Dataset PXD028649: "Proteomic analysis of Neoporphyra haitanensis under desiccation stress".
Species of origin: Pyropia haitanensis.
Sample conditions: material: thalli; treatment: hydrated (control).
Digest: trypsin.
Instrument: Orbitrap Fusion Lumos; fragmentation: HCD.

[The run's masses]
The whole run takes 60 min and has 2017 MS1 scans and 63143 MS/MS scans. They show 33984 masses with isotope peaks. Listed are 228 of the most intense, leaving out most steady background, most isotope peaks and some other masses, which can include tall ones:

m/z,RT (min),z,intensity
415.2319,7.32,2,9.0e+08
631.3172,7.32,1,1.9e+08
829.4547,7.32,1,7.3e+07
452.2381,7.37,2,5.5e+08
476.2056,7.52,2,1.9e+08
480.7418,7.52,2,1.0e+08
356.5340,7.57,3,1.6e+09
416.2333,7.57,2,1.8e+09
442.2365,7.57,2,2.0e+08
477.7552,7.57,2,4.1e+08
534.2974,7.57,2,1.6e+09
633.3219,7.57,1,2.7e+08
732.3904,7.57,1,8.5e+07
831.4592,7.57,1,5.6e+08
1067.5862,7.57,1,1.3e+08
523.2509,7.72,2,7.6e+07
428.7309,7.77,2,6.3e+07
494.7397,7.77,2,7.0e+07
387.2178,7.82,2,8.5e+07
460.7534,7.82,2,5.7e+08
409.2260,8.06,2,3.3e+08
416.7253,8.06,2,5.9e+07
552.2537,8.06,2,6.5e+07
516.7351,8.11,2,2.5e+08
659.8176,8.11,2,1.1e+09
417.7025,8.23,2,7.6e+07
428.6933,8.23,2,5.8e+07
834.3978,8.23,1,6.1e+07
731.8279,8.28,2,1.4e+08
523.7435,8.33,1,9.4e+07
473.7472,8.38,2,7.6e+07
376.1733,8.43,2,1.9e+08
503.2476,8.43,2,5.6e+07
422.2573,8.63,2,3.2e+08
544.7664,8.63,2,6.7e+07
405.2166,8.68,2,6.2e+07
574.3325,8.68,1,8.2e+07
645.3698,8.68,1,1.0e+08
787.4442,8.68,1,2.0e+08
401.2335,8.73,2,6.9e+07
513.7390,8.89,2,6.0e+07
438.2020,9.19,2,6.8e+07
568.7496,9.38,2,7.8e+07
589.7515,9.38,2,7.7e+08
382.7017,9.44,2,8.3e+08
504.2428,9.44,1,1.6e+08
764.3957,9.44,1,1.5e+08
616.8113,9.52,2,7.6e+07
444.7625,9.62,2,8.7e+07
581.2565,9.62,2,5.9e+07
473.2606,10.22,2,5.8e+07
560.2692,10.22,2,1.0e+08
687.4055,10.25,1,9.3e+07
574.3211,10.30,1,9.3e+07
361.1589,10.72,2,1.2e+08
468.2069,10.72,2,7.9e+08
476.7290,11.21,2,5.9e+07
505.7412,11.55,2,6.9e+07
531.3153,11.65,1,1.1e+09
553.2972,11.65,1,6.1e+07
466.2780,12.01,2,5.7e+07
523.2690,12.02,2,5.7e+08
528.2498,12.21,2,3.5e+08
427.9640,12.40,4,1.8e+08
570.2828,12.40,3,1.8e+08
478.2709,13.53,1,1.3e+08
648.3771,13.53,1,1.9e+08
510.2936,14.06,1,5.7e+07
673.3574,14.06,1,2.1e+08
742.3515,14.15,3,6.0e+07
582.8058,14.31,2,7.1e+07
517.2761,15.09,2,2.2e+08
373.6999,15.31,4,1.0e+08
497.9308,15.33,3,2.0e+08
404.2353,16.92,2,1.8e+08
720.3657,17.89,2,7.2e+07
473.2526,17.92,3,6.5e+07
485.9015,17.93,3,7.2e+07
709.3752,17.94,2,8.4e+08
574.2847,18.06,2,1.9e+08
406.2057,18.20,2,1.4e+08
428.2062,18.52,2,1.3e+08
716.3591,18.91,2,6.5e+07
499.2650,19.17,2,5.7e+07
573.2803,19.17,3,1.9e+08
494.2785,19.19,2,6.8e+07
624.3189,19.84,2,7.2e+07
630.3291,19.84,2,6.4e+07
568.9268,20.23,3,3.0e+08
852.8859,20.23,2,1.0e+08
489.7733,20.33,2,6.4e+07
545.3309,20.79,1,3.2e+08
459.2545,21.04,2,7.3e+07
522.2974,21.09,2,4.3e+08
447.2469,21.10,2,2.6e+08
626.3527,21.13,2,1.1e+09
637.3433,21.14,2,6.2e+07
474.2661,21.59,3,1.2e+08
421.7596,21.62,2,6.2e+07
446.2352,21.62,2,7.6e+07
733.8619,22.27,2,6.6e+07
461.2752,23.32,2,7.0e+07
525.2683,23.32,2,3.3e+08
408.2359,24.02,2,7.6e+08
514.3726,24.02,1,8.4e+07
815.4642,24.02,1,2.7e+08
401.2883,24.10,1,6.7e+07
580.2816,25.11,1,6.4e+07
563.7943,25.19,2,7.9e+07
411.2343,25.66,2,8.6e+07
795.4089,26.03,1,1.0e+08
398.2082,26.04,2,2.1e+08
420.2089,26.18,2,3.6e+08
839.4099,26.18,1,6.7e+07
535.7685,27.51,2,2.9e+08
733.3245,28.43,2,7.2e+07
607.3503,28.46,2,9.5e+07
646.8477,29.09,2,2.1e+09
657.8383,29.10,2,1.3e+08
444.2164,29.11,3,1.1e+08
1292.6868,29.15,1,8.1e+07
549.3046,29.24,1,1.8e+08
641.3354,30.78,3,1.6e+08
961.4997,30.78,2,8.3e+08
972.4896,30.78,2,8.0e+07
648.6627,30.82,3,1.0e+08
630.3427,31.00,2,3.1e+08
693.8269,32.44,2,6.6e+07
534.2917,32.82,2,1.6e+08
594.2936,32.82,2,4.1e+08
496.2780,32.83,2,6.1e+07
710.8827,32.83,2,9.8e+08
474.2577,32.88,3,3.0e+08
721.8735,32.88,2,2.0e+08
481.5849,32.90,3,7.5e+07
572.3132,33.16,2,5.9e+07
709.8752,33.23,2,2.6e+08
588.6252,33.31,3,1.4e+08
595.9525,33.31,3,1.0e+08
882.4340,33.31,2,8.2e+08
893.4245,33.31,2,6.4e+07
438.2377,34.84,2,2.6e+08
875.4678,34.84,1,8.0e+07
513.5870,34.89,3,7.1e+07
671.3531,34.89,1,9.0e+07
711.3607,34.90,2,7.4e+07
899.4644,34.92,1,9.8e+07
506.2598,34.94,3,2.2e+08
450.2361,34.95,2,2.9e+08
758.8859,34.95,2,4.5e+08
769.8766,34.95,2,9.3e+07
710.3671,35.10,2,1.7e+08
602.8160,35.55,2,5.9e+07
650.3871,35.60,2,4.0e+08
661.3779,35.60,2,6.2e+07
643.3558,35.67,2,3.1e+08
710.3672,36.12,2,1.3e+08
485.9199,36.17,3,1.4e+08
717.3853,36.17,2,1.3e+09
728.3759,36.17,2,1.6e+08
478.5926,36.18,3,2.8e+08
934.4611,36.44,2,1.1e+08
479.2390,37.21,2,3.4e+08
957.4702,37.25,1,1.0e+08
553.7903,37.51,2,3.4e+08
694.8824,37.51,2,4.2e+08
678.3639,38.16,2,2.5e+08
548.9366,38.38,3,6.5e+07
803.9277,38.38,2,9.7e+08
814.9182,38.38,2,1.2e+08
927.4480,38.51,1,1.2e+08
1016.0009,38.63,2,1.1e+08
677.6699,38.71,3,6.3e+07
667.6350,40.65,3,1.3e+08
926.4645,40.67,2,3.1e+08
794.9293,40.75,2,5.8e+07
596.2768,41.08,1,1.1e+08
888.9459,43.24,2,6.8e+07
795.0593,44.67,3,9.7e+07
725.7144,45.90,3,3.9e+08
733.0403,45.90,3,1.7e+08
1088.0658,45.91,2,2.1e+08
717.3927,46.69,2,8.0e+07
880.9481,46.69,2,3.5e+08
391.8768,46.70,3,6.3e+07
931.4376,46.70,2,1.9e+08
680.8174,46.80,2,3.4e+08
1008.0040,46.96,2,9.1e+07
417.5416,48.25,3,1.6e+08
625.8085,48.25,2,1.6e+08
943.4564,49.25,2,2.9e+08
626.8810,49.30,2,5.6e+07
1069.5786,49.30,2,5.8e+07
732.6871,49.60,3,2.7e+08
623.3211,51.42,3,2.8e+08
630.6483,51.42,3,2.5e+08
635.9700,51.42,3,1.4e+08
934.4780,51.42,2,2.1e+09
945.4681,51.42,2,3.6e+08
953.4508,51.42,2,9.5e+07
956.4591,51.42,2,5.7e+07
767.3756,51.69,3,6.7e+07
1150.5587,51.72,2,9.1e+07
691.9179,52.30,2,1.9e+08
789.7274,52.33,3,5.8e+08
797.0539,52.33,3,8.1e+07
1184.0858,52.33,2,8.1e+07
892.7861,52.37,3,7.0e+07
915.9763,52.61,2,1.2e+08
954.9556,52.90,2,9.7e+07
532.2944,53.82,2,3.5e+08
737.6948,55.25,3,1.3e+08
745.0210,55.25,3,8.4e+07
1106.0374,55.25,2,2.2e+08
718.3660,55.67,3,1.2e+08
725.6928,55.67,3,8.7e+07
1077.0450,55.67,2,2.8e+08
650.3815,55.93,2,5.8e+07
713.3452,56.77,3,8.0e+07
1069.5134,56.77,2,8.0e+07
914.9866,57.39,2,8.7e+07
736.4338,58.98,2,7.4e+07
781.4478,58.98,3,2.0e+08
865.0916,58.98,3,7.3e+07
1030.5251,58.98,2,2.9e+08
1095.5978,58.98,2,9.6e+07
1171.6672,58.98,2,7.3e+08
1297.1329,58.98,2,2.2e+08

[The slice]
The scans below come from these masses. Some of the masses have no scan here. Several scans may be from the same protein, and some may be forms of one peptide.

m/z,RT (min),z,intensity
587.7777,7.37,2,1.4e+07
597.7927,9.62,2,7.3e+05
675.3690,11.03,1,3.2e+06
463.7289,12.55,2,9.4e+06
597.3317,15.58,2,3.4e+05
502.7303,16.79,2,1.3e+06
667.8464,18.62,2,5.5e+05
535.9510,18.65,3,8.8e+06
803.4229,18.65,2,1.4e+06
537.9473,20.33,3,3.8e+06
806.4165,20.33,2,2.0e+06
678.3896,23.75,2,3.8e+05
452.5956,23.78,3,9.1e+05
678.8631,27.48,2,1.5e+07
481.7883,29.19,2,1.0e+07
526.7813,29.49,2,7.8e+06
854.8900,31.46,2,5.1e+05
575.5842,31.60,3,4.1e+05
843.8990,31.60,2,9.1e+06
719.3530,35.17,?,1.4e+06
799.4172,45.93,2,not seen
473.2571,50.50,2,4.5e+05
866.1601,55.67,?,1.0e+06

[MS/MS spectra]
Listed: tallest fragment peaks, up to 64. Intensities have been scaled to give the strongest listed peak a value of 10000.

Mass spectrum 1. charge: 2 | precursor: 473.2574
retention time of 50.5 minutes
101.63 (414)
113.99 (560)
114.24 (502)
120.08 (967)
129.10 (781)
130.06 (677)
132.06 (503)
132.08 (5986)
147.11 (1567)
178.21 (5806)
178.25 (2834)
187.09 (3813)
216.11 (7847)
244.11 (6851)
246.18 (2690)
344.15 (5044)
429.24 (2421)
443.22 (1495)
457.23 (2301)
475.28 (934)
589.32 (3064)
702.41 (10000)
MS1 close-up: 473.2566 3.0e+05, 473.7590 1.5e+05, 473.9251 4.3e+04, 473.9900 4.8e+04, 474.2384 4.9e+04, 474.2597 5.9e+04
Matches: {"GWLDDIVK": "80%", "something else": "20%"}
Protein: Uncharacterized protein (I4F81_001410, A0ACC3BLI4, Pyropia yezoensis), if the peptide is right
Assignments:
* 129.10 = y1-H2O
* 147.11 = y1
* 216.11 = a2
* 244.11 = b2
* 246.18 = y2
* 344.15 = int. LDD
* 443.22 = int. DDIV
* 589.32 = y5
* 702.41 = y6

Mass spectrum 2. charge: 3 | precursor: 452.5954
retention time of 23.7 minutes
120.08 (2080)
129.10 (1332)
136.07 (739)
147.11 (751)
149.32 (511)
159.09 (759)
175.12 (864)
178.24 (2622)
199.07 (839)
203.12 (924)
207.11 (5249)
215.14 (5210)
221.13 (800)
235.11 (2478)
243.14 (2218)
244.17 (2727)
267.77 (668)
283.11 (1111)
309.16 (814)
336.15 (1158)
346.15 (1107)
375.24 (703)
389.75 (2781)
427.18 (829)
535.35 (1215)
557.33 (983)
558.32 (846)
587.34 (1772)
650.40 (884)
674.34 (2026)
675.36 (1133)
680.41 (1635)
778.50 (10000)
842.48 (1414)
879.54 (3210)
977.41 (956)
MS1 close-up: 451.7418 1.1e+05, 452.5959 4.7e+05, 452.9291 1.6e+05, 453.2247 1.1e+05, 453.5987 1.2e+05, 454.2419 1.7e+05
Matches: {"LESFTPARPLPK": "90%"}
Protein: Uncharacterized protein (I4F81_001410, A0ACC3BLI4, Pyropia yezoensis)
Assignments:
* 120.08 = immonium F
* 129.10 = y1-H2O
* 147.11 = y1
* 207.11 = int. SF-CO
* 215.14 = a2
* 235.11 = int. SF
* 243.14 = b2
* 244.17 = y2
* 389.75 = y7 2+
* 557.33 = y10 2+
* 778.50 = y7
* 879.54 = y8

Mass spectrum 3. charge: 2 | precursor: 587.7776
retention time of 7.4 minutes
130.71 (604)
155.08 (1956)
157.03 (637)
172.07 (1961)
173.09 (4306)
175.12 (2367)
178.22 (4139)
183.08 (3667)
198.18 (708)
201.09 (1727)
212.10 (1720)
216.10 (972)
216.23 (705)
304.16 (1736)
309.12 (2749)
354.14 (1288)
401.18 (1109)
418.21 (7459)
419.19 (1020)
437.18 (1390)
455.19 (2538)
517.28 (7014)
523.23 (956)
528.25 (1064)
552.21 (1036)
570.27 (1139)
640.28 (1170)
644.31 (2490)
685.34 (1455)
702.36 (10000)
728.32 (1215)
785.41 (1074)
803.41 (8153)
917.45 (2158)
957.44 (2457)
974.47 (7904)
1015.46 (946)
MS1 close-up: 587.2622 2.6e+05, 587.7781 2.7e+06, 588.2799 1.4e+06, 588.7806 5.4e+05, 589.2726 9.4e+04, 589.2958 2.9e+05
Matches: {"EAGNTNAVNER": "99%"}
Protein: Uncharacterized protein (I4F81_007602, A0ACC3C4H2, Pyropia yezoensis)
Assignments:
* 172.07 = int. GN
* 173.09 = a2
* 175.12 = y1
* 183.08 = b2-H2O
* 201.09 = b2
* 216.10 = int. NT
* 304.16 = y2
* 354.14 = b4-H2O
* 401.18 = y3-NH3
* 418.21 = y3
* 455.19 = b5-H2O
* 517.28 = y4
* 640.28 = b7-H2O
* 685.34 = y6-NH3
* 702.36 = y6
* 803.41 = y7
* 917.45 = y8
* 957.44 = y9-NH3
* 974.47 = y9

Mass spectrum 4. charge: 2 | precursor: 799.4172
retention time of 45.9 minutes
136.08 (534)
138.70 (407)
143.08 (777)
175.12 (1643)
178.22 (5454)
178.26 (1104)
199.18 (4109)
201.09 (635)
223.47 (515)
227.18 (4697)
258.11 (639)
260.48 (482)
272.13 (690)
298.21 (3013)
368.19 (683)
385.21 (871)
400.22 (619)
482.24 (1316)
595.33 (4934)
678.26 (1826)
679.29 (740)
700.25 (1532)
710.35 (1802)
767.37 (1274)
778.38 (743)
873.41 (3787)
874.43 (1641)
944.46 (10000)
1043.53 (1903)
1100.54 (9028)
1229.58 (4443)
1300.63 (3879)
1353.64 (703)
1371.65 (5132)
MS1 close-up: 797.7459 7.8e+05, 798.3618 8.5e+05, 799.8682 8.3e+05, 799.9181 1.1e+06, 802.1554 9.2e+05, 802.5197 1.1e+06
Matches: {"LLAAEGVAYDIGSYR": "99%"}
Protein: Uncharacterized protein (I4F81_001410, A0ACC3BLI4, Pyropia yezoensis)
Assignments:
* 136.08 = immonium Y
* 143.08 = int. AA
* 175.12 = y1
* 199.18 = a2
* 201.09 = int. AE
* 227.18 = b2
* 258.11 = int. AEG
* 298.21 = b3
* 482.24 = y4
* 595.33 = y5
* 710.35 = y6
* 873.41 = y7
* 944.46 = y8
* 1043.53 = y9
* 1100.54 = y10
* 1229.58 = y11
* 1300.63 = y12
* 1353.64 = y13-H2O
* 1371.65 = y13

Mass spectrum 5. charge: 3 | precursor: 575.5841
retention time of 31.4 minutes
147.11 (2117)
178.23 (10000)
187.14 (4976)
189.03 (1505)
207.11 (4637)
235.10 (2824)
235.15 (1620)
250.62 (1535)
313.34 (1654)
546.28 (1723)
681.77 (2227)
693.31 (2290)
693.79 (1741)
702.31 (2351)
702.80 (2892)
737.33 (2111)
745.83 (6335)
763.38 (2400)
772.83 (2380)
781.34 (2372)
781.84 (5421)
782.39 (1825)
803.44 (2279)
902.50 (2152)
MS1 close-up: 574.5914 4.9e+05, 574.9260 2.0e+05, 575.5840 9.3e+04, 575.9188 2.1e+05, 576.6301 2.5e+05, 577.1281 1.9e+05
Matches: {"YASPESVEENYIASK + a calcium ion in place of two protons (+37.947 Da) (site open)": "40%", "something else": "60%"}
Protein: Uncharacterized protein (I4F81_003209, A0ACC3BSD0, Pyropia yezoensis), if the peptide is right
Assignments:
* 147.11 = y1
* 207.11 = a2
* 235.10 = b2
* 693.31 = y12-H2O 2+
* 693.79 = y12-NH3 2+
* 702.31 = y12 2+
* 745.83 = y13 2+
* 772.83 = y14-NH3 2+
* 781.34 = y14 2+

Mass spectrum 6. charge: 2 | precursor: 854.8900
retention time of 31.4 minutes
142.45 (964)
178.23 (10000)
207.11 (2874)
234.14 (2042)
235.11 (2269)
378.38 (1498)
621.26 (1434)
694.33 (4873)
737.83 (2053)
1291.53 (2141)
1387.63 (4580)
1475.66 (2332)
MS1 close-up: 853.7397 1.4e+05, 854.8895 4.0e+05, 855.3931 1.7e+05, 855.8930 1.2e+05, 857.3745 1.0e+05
Matches: {"YASPESVEENYIASK, carrying a sodium ion in place of a proton (+21.982 Da) at an undetermined site": "40%", "something else": "60%"}
Protein: Uncharacterized protein (I4F81_003209, A0ACC3BSD0, Pyropia yezoensis), if the peptide is right
Assignments:
* 207.11 = a2
* 234.14 = y2
* 235.11 = b2
* 694.33 = y12 2+
* 737.83 = y13 2+
* 1291.53 = b11
* 1387.63 = y12
* 1475.66 = b13

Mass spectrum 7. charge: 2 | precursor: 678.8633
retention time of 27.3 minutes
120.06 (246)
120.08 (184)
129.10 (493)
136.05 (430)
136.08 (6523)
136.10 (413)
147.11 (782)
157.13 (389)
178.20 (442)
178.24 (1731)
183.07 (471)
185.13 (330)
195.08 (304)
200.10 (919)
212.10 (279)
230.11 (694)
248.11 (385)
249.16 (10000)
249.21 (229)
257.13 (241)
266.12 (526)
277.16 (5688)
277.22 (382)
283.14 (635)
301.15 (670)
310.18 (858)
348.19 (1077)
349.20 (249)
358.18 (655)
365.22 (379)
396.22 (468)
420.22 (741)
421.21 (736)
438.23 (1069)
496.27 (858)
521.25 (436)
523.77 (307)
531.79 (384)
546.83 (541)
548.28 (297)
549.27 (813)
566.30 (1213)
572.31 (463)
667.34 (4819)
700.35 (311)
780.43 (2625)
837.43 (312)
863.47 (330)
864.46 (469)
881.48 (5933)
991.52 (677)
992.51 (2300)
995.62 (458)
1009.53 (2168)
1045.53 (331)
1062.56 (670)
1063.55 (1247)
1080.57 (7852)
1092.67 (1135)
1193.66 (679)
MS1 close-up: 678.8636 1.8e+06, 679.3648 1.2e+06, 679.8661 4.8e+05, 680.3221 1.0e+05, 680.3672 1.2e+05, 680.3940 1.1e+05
Matches: {"YLAQTITQQYK": "99%"}
Protein: Uncharacterized protein (I4F81_003209, A0ACC3BSD0, Pyropia yezoensis)
Assignments:
* 129.10 = y1-H2O
* 136.08 = immonium Y
* 147.11 = y1
* 157.13 = int. LA-CO
* 185.13 = int. LA
* 200.10 = int. AQ
* 230.11 = int. QT
* 249.16 = a2
* 257.13 = int. QQ
* 277.16 = b2
* 283.14 = int. AQT-H2O
* 301.15 = int. AQT
* 310.18 = y2
* 348.19 = b3
* 358.18 = int. TQQ
* 421.21 = y3-NH3
* 438.23 = y3
* 496.27 = y8-H2O 2+
* 531.79 = y9-H2O 2+
* 549.27 = y4-NH3
* 566.30 = y4
* 667.34 = y5
* 780.43 = y6
* 863.47 = y7-H2O
* 864.46 = y7-NH3
* 881.48 = y7
* 991.52 = y8-H2O
* 992.51 = y8-NH3
* 1009.53 = y8
* 1062.56 = y9-H2O
* 1063.55 = y9-NH3
* 1080.57 = y9
* 1193.66 = y10

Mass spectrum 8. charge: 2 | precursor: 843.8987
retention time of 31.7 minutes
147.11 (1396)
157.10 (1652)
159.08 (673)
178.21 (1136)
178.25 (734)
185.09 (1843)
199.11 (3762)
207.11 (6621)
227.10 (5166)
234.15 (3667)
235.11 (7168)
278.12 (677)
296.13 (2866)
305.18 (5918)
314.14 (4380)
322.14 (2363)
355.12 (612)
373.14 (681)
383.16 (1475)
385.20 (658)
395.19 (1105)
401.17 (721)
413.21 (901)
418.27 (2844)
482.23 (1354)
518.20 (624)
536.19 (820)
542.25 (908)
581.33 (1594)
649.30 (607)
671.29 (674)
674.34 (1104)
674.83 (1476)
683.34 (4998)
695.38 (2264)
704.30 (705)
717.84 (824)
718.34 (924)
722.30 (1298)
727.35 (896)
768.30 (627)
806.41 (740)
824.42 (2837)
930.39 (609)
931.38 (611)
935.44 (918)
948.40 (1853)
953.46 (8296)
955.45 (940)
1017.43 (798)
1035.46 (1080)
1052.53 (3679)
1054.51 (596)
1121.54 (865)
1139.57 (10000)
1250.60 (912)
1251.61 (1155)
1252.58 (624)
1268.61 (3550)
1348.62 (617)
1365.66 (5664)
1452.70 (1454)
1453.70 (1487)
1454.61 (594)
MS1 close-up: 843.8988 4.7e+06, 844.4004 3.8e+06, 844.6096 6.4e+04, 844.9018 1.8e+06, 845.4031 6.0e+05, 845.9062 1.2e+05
Matches: {"YASPESVEENYIASK": "99%"}
Protein: Uncharacterized protein (I4F81_003209, A0ACC3BSD0, Pyropia yezoensis)
Assignments:
* 147.11 = y1
* 157.10 = int. SP-CO
* 159.08 = int. AS
* 185.09 = int. SP
* 199.11 = int. PE-CO
* 207.11 = a2
* 227.10 = int. PE
* 234.15 = y2
* 235.11 = b2
* 278.12 = int. NY
* 296.13 = int. SPE-H2O
* 305.18 = y3
* 314.14 = int. SPE
* 322.14 = b3
* 373.14 = int. EEN
* 401.17 = int. SPES
* 413.21 = int. PESV
* 418.27 = y4
* 542.25 = int. PESVE
* 581.33 = y5
* 671.29 = int. PESVEE
* 683.34 = y12 2+
* 695.38 = y6
* 717.84 = y13-H2O 2+
* 718.34 = y13-NH3 2+
* 806.41 = y7-H2O
* 824.42 = y7
* 953.46 = y8
* 1052.53 = y9
* 1139.57 = y10
* 1250.60 = y11-H2O
* 1251.61 = y11-H2O isotope
* 1268.61 = y11
* 1365.66 = y12
* 1452.70 = y13
* 1453.70 = y13 isotope

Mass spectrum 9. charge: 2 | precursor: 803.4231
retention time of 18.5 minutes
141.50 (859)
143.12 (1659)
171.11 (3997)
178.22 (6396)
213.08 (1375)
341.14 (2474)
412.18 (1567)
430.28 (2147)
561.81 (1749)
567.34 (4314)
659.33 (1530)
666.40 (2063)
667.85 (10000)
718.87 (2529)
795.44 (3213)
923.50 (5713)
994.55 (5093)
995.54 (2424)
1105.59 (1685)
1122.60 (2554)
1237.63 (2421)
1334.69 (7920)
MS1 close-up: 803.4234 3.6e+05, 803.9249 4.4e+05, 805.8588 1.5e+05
Matches: {"VATPDQAQEVHAALR": "99%"}
Protein: Uncharacterized protein (I4F81_007602, A0ACC3C4H2, Pyropia yezoensis)
Assignments:
* 143.12 = a2
* 171.11 = b2
* 341.14 = int. PDQ
* 412.18 = int. PDQA
* 430.28 = y4
* 561.81 = y10 2+
* 567.34 = y5
* 659.33 = y12-NH3 2+
* 666.40 = y6
* 667.85 = y12 2+
* 795.44 = y7
* 923.50 = y8
* 994.55 = y9
* 1105.59 = y10-NH3
* 1122.60 = y10
* 1237.63 = y11
* 1334.69 = y12

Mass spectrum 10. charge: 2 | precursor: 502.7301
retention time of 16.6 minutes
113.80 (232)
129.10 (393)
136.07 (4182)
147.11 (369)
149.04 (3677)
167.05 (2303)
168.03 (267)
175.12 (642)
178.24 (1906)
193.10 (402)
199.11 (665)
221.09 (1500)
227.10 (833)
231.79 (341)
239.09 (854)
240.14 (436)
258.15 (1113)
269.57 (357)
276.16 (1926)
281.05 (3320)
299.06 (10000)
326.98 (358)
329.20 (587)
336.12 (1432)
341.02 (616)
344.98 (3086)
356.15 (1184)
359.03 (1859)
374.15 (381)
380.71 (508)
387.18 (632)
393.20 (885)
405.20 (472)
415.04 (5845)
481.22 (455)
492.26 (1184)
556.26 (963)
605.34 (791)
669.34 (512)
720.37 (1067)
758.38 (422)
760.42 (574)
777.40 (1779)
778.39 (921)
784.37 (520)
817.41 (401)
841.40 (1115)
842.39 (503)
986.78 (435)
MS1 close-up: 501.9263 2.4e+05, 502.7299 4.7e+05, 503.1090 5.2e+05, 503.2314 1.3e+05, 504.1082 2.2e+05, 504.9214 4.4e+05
Matches: {"YGDLYAM(ox)R": "99%"}
Protein: Uncharacterized protein (I4F81_003209, A0ACC3BSD0, Pyropia yezoensis)
Assignments:
* 136.07 = immonium Y
* 175.12 = y1
* 193.10 = a2
* 329.20 = y3-CH4SO
* 336.12 = b3
* 393.20 = y3
* 492.26 = y4-CH4SO
* 556.26 = y4
* 669.34 = y5
* 720.37 = y6-CH4SO
* 784.37 = y6
* 841.40 = y7

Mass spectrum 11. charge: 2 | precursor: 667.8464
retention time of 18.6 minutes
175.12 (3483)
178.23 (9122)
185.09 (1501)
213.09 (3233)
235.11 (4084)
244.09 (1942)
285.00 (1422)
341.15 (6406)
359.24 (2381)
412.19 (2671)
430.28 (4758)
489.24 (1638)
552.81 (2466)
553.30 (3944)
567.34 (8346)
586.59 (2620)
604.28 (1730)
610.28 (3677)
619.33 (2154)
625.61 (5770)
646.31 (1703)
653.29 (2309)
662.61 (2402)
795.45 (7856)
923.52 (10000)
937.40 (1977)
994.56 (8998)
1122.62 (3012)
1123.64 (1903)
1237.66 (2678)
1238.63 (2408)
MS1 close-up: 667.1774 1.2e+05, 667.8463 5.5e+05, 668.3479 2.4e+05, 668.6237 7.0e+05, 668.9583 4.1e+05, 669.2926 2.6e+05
Relative to scan 9, the neutral mass is about 271.15 Da lighter. The peaks in common include scan 9's y4, y5, y7, y8, y9 and y10.
Matches: {"PDQAQEVHAALR": "99%"}
Protein: Uncharacterized protein (I4F81_007602, A0ACC3C4H2, Pyropia yezoensis)
Assignments:
* 175.12 = y1
* 185.09 = a2
* 213.09 = b2
* 341.15 = b3
* 359.24 = y3
* 412.19 = b4
* 430.28 = y4
* 552.81 = y10-H2O 2+
* 553.30 = y10-NH3 2+
* 567.34 = y5
* 619.33 = y11 2+
* 795.45 = y7
* 923.52 = y8
* 994.56 = y9
* 1122.62 = y10

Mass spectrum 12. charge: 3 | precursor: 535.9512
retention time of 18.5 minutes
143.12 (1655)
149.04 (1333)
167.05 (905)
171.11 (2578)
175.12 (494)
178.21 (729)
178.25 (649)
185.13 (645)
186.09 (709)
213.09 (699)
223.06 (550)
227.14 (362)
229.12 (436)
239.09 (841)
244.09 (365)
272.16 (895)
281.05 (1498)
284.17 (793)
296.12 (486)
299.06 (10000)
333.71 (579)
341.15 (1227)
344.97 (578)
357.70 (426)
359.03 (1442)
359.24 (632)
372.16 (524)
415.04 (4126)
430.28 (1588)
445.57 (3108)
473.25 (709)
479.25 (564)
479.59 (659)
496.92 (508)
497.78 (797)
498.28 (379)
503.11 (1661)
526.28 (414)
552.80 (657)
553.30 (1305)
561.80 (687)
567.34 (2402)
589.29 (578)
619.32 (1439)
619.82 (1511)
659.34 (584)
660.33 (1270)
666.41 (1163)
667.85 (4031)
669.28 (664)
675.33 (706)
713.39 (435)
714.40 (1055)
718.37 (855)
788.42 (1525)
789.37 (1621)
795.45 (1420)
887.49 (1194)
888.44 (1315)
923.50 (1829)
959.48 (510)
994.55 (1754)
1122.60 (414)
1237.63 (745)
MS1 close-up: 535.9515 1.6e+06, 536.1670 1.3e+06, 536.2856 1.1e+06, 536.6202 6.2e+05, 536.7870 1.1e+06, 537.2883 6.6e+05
Same neutral mass as scan 9, at another charge and at about the same time. The peaks in common include scan 9's y6, y7, y8, y9, y10, y10 2+, y11 and y12 2+.
Matches: {"VATPDQAQEVHAALR": "99%"}
Protein: Uncharacterized protein (I4F81_007602, A0ACC3C4H2, Pyropia yezoensis)
Assignments:
* 143.12 = a2
* 171.11 = b2
* 175.12 = y1
* 272.16 = b3
* 284.17 = y5 2+
* 333.71 = y6 2+
* 341.15 = int. PDQ
* 359.24 = y3
* 430.28 = y4
* 445.57 = y12 3+
* 479.25 = y13 3+
* 497.78 = y9 2+
* 552.80 = y10-H2O 2+
* 553.30 = y10-NH3 2+
* 561.80 = y10 2+
* 567.34 = y5
* 619.32 = y11 2+
* 619.82 = y11 2+ isotope
* 659.34 = y12-NH3 2+
* 666.41 = y6
* 667.85 = y12 2+
* 718.37 = y13 2+
* 795.45 = y7
* 923.50 = y8
* 994.55 = y9
* 1122.60 = y10
* 1237.63 = y11

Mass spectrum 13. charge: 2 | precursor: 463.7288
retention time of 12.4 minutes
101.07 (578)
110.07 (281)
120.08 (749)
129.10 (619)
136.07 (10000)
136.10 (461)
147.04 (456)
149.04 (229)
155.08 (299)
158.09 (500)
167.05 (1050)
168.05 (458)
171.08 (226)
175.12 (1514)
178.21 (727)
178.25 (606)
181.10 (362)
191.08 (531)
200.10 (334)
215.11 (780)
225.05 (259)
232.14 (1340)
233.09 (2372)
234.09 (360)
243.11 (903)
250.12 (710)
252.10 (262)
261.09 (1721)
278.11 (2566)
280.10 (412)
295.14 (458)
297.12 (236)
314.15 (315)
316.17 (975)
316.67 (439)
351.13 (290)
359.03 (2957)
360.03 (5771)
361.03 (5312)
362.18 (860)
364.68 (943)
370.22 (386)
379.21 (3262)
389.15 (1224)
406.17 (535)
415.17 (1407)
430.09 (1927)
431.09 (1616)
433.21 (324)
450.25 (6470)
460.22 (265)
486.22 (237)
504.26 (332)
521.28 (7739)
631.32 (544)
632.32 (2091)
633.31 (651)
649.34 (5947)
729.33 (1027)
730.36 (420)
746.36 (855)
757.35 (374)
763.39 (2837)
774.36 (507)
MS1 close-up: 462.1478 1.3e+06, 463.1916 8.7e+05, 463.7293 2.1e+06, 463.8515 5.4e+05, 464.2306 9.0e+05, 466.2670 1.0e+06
Matches: {"YNQAAFGR": "99%"}
Protein: Uncharacterized protein (I4F81_003209, A0ACC3BSD0, Pyropia yezoensis)
Assignments:
* 101.07 = immonium Q
* 120.08 = immonium F
* 136.07 = immonium Y
* 158.09 = y1-NH3
* 175.12 = y1
* 200.10 = int. QA
* 215.11 = y2-NH3
* 232.14 = y2
* 243.11 = int. NQ
* 250.12 = a2
* 261.09 = b2-NH3
* 278.11 = b2
* 314.15 = int. NQA
* 362.18 = y3-NH3
* 379.21 = y3
* 389.15 = b3-NH3
* 406.17 = b3
* 450.25 = y4
* 504.26 = y5-NH3
* 521.28 = y5
* 632.32 = y6-NH3
* 649.34 = y6
* 746.36 = y7-NH3
* 763.39 = y7

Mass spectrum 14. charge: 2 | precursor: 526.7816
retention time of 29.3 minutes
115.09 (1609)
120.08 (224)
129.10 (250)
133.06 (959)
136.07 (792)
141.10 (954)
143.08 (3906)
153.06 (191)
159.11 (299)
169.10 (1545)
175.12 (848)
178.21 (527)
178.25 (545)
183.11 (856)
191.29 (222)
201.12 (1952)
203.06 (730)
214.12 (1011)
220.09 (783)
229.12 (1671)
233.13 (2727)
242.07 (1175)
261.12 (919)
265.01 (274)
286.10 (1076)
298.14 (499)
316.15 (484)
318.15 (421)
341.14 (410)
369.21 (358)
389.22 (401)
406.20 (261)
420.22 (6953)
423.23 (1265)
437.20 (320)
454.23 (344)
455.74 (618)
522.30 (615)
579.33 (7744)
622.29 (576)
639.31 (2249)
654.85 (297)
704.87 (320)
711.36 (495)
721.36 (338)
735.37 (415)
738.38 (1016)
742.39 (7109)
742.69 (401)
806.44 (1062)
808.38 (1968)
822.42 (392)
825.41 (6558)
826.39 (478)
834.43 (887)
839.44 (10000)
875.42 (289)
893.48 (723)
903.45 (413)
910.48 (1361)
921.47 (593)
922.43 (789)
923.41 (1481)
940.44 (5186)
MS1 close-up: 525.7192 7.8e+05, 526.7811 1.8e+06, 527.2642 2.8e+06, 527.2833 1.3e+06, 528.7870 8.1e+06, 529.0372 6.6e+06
Matches: {"AAAPYGVFTR": "99%"}
Protein: Uncharacterized protein (I4F81_003209, A0ACC3BSD0, Pyropia yezoensis)
Assignments:
* 115.09 = a2
* 120.08 = immonium F
* 136.07 = immonium Y
* 141.10 = int. AP-CO
* 143.08 = b2
* 169.10 = int. AP
* 175.12 = y1
* 214.12 = b3
* 233.13 = int. PY-CO
* 261.12 = int. PY
* 318.15 = int. PYG
* 406.20 = y3-NH3
* 420.22 = y7 2+
* 423.23 = y3
* 455.74 = y8 2+
* 522.30 = y4
* 579.33 = y5
* 742.39 = y6
* 822.42 = y7-NH3
* 839.44 = y7
* 910.48 = y8

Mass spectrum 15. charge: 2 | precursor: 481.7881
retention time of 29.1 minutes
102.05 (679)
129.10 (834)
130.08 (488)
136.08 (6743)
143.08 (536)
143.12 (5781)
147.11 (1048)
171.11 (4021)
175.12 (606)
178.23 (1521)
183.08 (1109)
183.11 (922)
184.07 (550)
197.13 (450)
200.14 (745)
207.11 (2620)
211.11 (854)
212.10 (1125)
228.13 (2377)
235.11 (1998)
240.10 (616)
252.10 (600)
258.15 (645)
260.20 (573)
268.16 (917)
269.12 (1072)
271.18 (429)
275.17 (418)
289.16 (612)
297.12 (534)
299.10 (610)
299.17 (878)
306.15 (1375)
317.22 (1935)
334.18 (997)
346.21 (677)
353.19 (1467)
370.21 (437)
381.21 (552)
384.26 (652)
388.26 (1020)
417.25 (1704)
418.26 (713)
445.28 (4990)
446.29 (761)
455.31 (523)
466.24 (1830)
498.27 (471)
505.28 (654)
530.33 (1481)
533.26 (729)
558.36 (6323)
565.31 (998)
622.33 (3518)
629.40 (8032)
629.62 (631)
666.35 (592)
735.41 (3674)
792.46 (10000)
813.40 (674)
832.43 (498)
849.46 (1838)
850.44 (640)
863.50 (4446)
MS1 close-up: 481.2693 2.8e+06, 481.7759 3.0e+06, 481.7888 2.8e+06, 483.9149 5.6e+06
Matches: {"VAYALGAGLK": "99%"}
Protein: Uncharacterized protein (I4F81_007602, A0ACC3C4H2, Pyropia yezoensis)
Assignments:
* 129.10 = y1-H2O
* 130.08 = y1-NH3
* 136.08 = immonium Y
* 143.12 = a2
* 147.11 = y1
* 171.11 = b2
* 207.11 = int. AY-CO
* 235.11 = int. AY
* 260.20 = y2
* 299.17 = int. LGAG
* 306.15 = int. AYA
* 317.22 = y3
* 334.18 = b3
* 388.26 = y4
* 445.28 = y5
* 558.36 = y6
* 629.40 = y7
* 792.46 = y8
* 863.50 = y9

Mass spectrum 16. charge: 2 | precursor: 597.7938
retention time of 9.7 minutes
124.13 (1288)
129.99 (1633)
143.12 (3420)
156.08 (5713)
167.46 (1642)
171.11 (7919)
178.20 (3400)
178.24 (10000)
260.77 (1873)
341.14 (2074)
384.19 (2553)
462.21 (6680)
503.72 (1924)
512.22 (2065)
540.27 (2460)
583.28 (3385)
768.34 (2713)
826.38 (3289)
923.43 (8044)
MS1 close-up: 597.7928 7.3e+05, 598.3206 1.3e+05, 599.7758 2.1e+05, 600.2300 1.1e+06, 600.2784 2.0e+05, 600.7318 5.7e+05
Relative to scan 9, the neutral mass is about 411.26 Da lighter. Recurring here: that scan's b2. Shifted by that mass, divided by the ion's charge: scan 9's y5 to 156.08 (y1 here), y7 to 384.19 (y3 here), y11 to 826.38 (y7 here), y12 to 923.43 (y8 here), y12 2+ to 462.21 (y8 2+ here).
Matches: {"VATPDQAQEVH": "99%"}
Protein: Uncharacterized protein (I4F81_007602, A0ACC3C4H2, Pyropia yezoensis)
Assignments:
* 143.12 = a2
* 156.08 = y1
* 171.11 = b2
* 384.19 = y3
* 462.21 = y8 2+
* 583.28 = y5
* 826.38 = y7
* 923.43 = y8

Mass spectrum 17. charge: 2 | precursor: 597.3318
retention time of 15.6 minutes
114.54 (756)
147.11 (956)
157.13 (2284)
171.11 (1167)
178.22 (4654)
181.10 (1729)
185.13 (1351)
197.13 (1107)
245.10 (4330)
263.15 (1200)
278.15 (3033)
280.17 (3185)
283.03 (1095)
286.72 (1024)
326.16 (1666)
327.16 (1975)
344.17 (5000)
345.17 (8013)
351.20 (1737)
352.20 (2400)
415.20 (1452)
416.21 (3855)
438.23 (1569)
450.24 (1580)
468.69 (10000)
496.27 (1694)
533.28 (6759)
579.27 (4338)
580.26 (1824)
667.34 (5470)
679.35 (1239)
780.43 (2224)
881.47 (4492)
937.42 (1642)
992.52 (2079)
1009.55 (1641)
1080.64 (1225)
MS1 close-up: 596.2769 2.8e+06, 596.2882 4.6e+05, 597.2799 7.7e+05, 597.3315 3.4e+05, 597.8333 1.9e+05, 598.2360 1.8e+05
Against scan 7, this peptide measures about 163.06 Da lighter. The peaks in common include that scan's y1, y3, y5, y6, y7 and y8. Shifted by that mass: that scan's b3 to 185.13 (b2 here).
Matches: {"LAQTITQQYK": "99%"}
Protein: Uncharacterized protein (I4F81_003209, A0ACC3BSD0, Pyropia yezoensis)
Assignments:
* 147.11 = y1
* 157.13 = a2
* 185.13 = b2
* 438.23 = y3
* 496.27 = y8-H2O 2+
* 667.34 = y5
* 780.43 = y6
* 881.47 = y7
* 992.52 = y8-NH3
* 1009.55 = y8

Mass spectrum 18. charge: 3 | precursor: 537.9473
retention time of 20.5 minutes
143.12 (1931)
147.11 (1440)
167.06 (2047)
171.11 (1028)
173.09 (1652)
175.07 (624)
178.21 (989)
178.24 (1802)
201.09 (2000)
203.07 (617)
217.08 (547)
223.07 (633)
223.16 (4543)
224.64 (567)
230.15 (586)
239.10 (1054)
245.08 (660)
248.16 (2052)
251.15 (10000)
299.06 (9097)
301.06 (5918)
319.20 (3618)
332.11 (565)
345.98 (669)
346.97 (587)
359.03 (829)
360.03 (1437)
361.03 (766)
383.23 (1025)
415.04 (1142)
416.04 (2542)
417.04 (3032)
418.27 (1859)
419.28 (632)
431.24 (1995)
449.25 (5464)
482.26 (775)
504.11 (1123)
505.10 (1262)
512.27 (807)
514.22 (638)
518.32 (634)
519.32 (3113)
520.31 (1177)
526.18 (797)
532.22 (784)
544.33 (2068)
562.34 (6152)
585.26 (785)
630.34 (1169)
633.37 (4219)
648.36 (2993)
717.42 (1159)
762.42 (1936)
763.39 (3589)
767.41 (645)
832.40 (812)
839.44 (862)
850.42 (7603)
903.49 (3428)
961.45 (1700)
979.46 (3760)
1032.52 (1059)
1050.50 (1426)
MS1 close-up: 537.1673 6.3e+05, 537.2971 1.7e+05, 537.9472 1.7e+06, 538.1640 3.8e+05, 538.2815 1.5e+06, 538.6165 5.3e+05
Matches: {"HIPTIAESDETVATK": "99%"}
Protein: Uncharacterized protein (I4F81_007602, A0ACC3C4H2, Pyropia yezoensis)
Assignments:
* 143.12 = int. VA-CO
* 147.11 = y1
* 171.11 = int. VA
* 173.09 = int. AT
* 175.07 = int. SD-CO
* 201.09 = int. AE
* 203.07 = int. SD
* 217.08 = int. ES
* 223.16 = a2
* 230.15 = y2-H2O
* 245.08 = int. DE
* 248.16 = y2
* 251.15 = b2
* 319.20 = y3
* 418.27 = y4
* 431.24 = b4-H2O
* 449.25 = b4
* 512.27 = int. PTIAE
* 519.32 = y5
* 544.33 = b5-H2O
* 562.34 = b5
* 630.34 = y6-H2O
* 633.37 = b6
* 648.36 = y6
* 762.42 = b7
* 763.39 = y7
* 850.42 = y8
* 961.45 = y9-H2O
* 979.46 = y9
* 1050.50 = y10

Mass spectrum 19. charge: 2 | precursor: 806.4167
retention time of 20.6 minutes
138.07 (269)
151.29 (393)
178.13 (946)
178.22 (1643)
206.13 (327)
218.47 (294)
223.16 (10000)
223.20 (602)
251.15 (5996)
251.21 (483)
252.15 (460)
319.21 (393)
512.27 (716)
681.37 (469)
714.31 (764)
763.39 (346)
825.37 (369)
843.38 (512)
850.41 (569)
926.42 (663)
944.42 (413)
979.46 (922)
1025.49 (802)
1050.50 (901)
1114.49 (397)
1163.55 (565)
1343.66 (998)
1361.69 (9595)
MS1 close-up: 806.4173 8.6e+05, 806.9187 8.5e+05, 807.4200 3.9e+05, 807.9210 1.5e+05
Same neutral mass as scan 18, in a different charge state and at about the same time. The peaks in common include that scan's b2, y7, y8, y9 and y10.
Matches: {"HIPTIAESDETVATK": "90%"}
Protein: Uncharacterized protein (I4F81_007602, A0ACC3C4H2, Pyropia yezoensis)
Assignments:
* 223.16 = a2
* 251.15 = b2
* 512.27 = int. PTIAE
* 763.39 = y7
* 850.41 = y8
* 979.46 = y9
* 1050.50 = y10
* 1343.66 = y13-H2O
* 1361.69 = y13

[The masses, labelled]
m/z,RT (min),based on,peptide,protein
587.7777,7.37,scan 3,EAGNTNAVNER,Uncharacterized protein (A0ACC3C4H2)
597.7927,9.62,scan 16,VATPDQAQEVH,Uncharacterized protein (A0ACC3C4H2)
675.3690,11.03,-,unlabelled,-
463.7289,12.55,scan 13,YNQAAFGR,Uncharacterized protein (A0ACC3BSD0)
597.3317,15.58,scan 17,LAQTITQQYK,Uncharacterized protein (A0ACC3BSD0)
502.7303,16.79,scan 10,YGDLYAM(ox)R,Uncharacterized protein (A0ACC3BSD0)
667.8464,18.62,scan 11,PDQAQEVHAALR,Uncharacterized protein (A0ACC3C4H2)
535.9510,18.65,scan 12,VATPDQAQEVHAALR,Uncharacterized protein (A0ACC3C4H2)
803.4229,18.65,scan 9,VATPDQAQEVHAALR,Uncharacterized protein (A0ACC3C4H2)
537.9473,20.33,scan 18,HIPTIAESDETVATK,Uncharacterized protein (A0ACC3C4H2)
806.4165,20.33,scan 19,HIPTIAESDETVATK,Uncharacterized protein (A0ACC3C4H2)
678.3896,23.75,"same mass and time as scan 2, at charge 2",LESFTPARPLPK,Uncharacterized protein (A0ACC3BLI4)
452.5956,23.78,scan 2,LESFTPARPLPK,Uncharacterized protein (A0ACC3BLI4)
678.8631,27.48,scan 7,YLAQTITQQYK,Uncharacterized protein (A0ACC3BSD0)
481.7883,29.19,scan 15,VAYALGAGLK,Uncharacterized protein (A0ACC3C4H2)
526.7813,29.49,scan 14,AAAPYGVFTR,Uncharacterized protein (A0ACC3BSD0)
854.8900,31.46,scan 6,"YASPESVEENYIASK, carrying a sodium ion in place of a proton (+21.982 Da) at an undetermined site (only a guess)","Uncharacterized protein (A0ACC3BSD0), if the peptide is right"
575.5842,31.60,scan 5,YASPESVEENYIASK with a calcium ion in place of two protons (+37.947 Da) (unlocalised) (only a guess),"Uncharacterized protein (A0ACC3BSD0), if the peptide is right"
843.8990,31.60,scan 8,YASPESVEENYIASK,Uncharacterized protein (A0ACC3BSD0)
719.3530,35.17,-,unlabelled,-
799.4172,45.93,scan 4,LLAAEGVAYDIGSYR,Uncharacterized protein (A0ACC3BLI4)
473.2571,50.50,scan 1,GWLDDIVK (uncertain),"Uncharacterized protein (A0ACC3BLI4), if the peptide is right"
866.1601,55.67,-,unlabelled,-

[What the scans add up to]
- Scans 2 and 4: 2 peptides of Uncharacterized protein (I4F81_001410, A0ACC3BLI4, Pyropia yezoensis). These scans cover residues 282-293 and 393-407 of its 441 residues. Scan 1 may belong here too.
- Scans 3, 9, 11, 12, 15, 16, 18 and 19: 6 peptides of Uncharacterized protein (I4F81_007602, A0ACC3C4H2, Pyropia yezoensis). These scans cover residues 216-240, 253-263 and 293-307 of its 374 residues.
- Scans 7, 8, 10, 13, 14 and 17: 6 peptides of Uncharacterized protein (I4F81_003209, A0ACC3BSD0, Pyropia yezoensis). These scans cover residues 74-84, 129-136, 177-191, 199-208 and 245-252 of its 280 residues. Scans 5 and 6 may belong here too.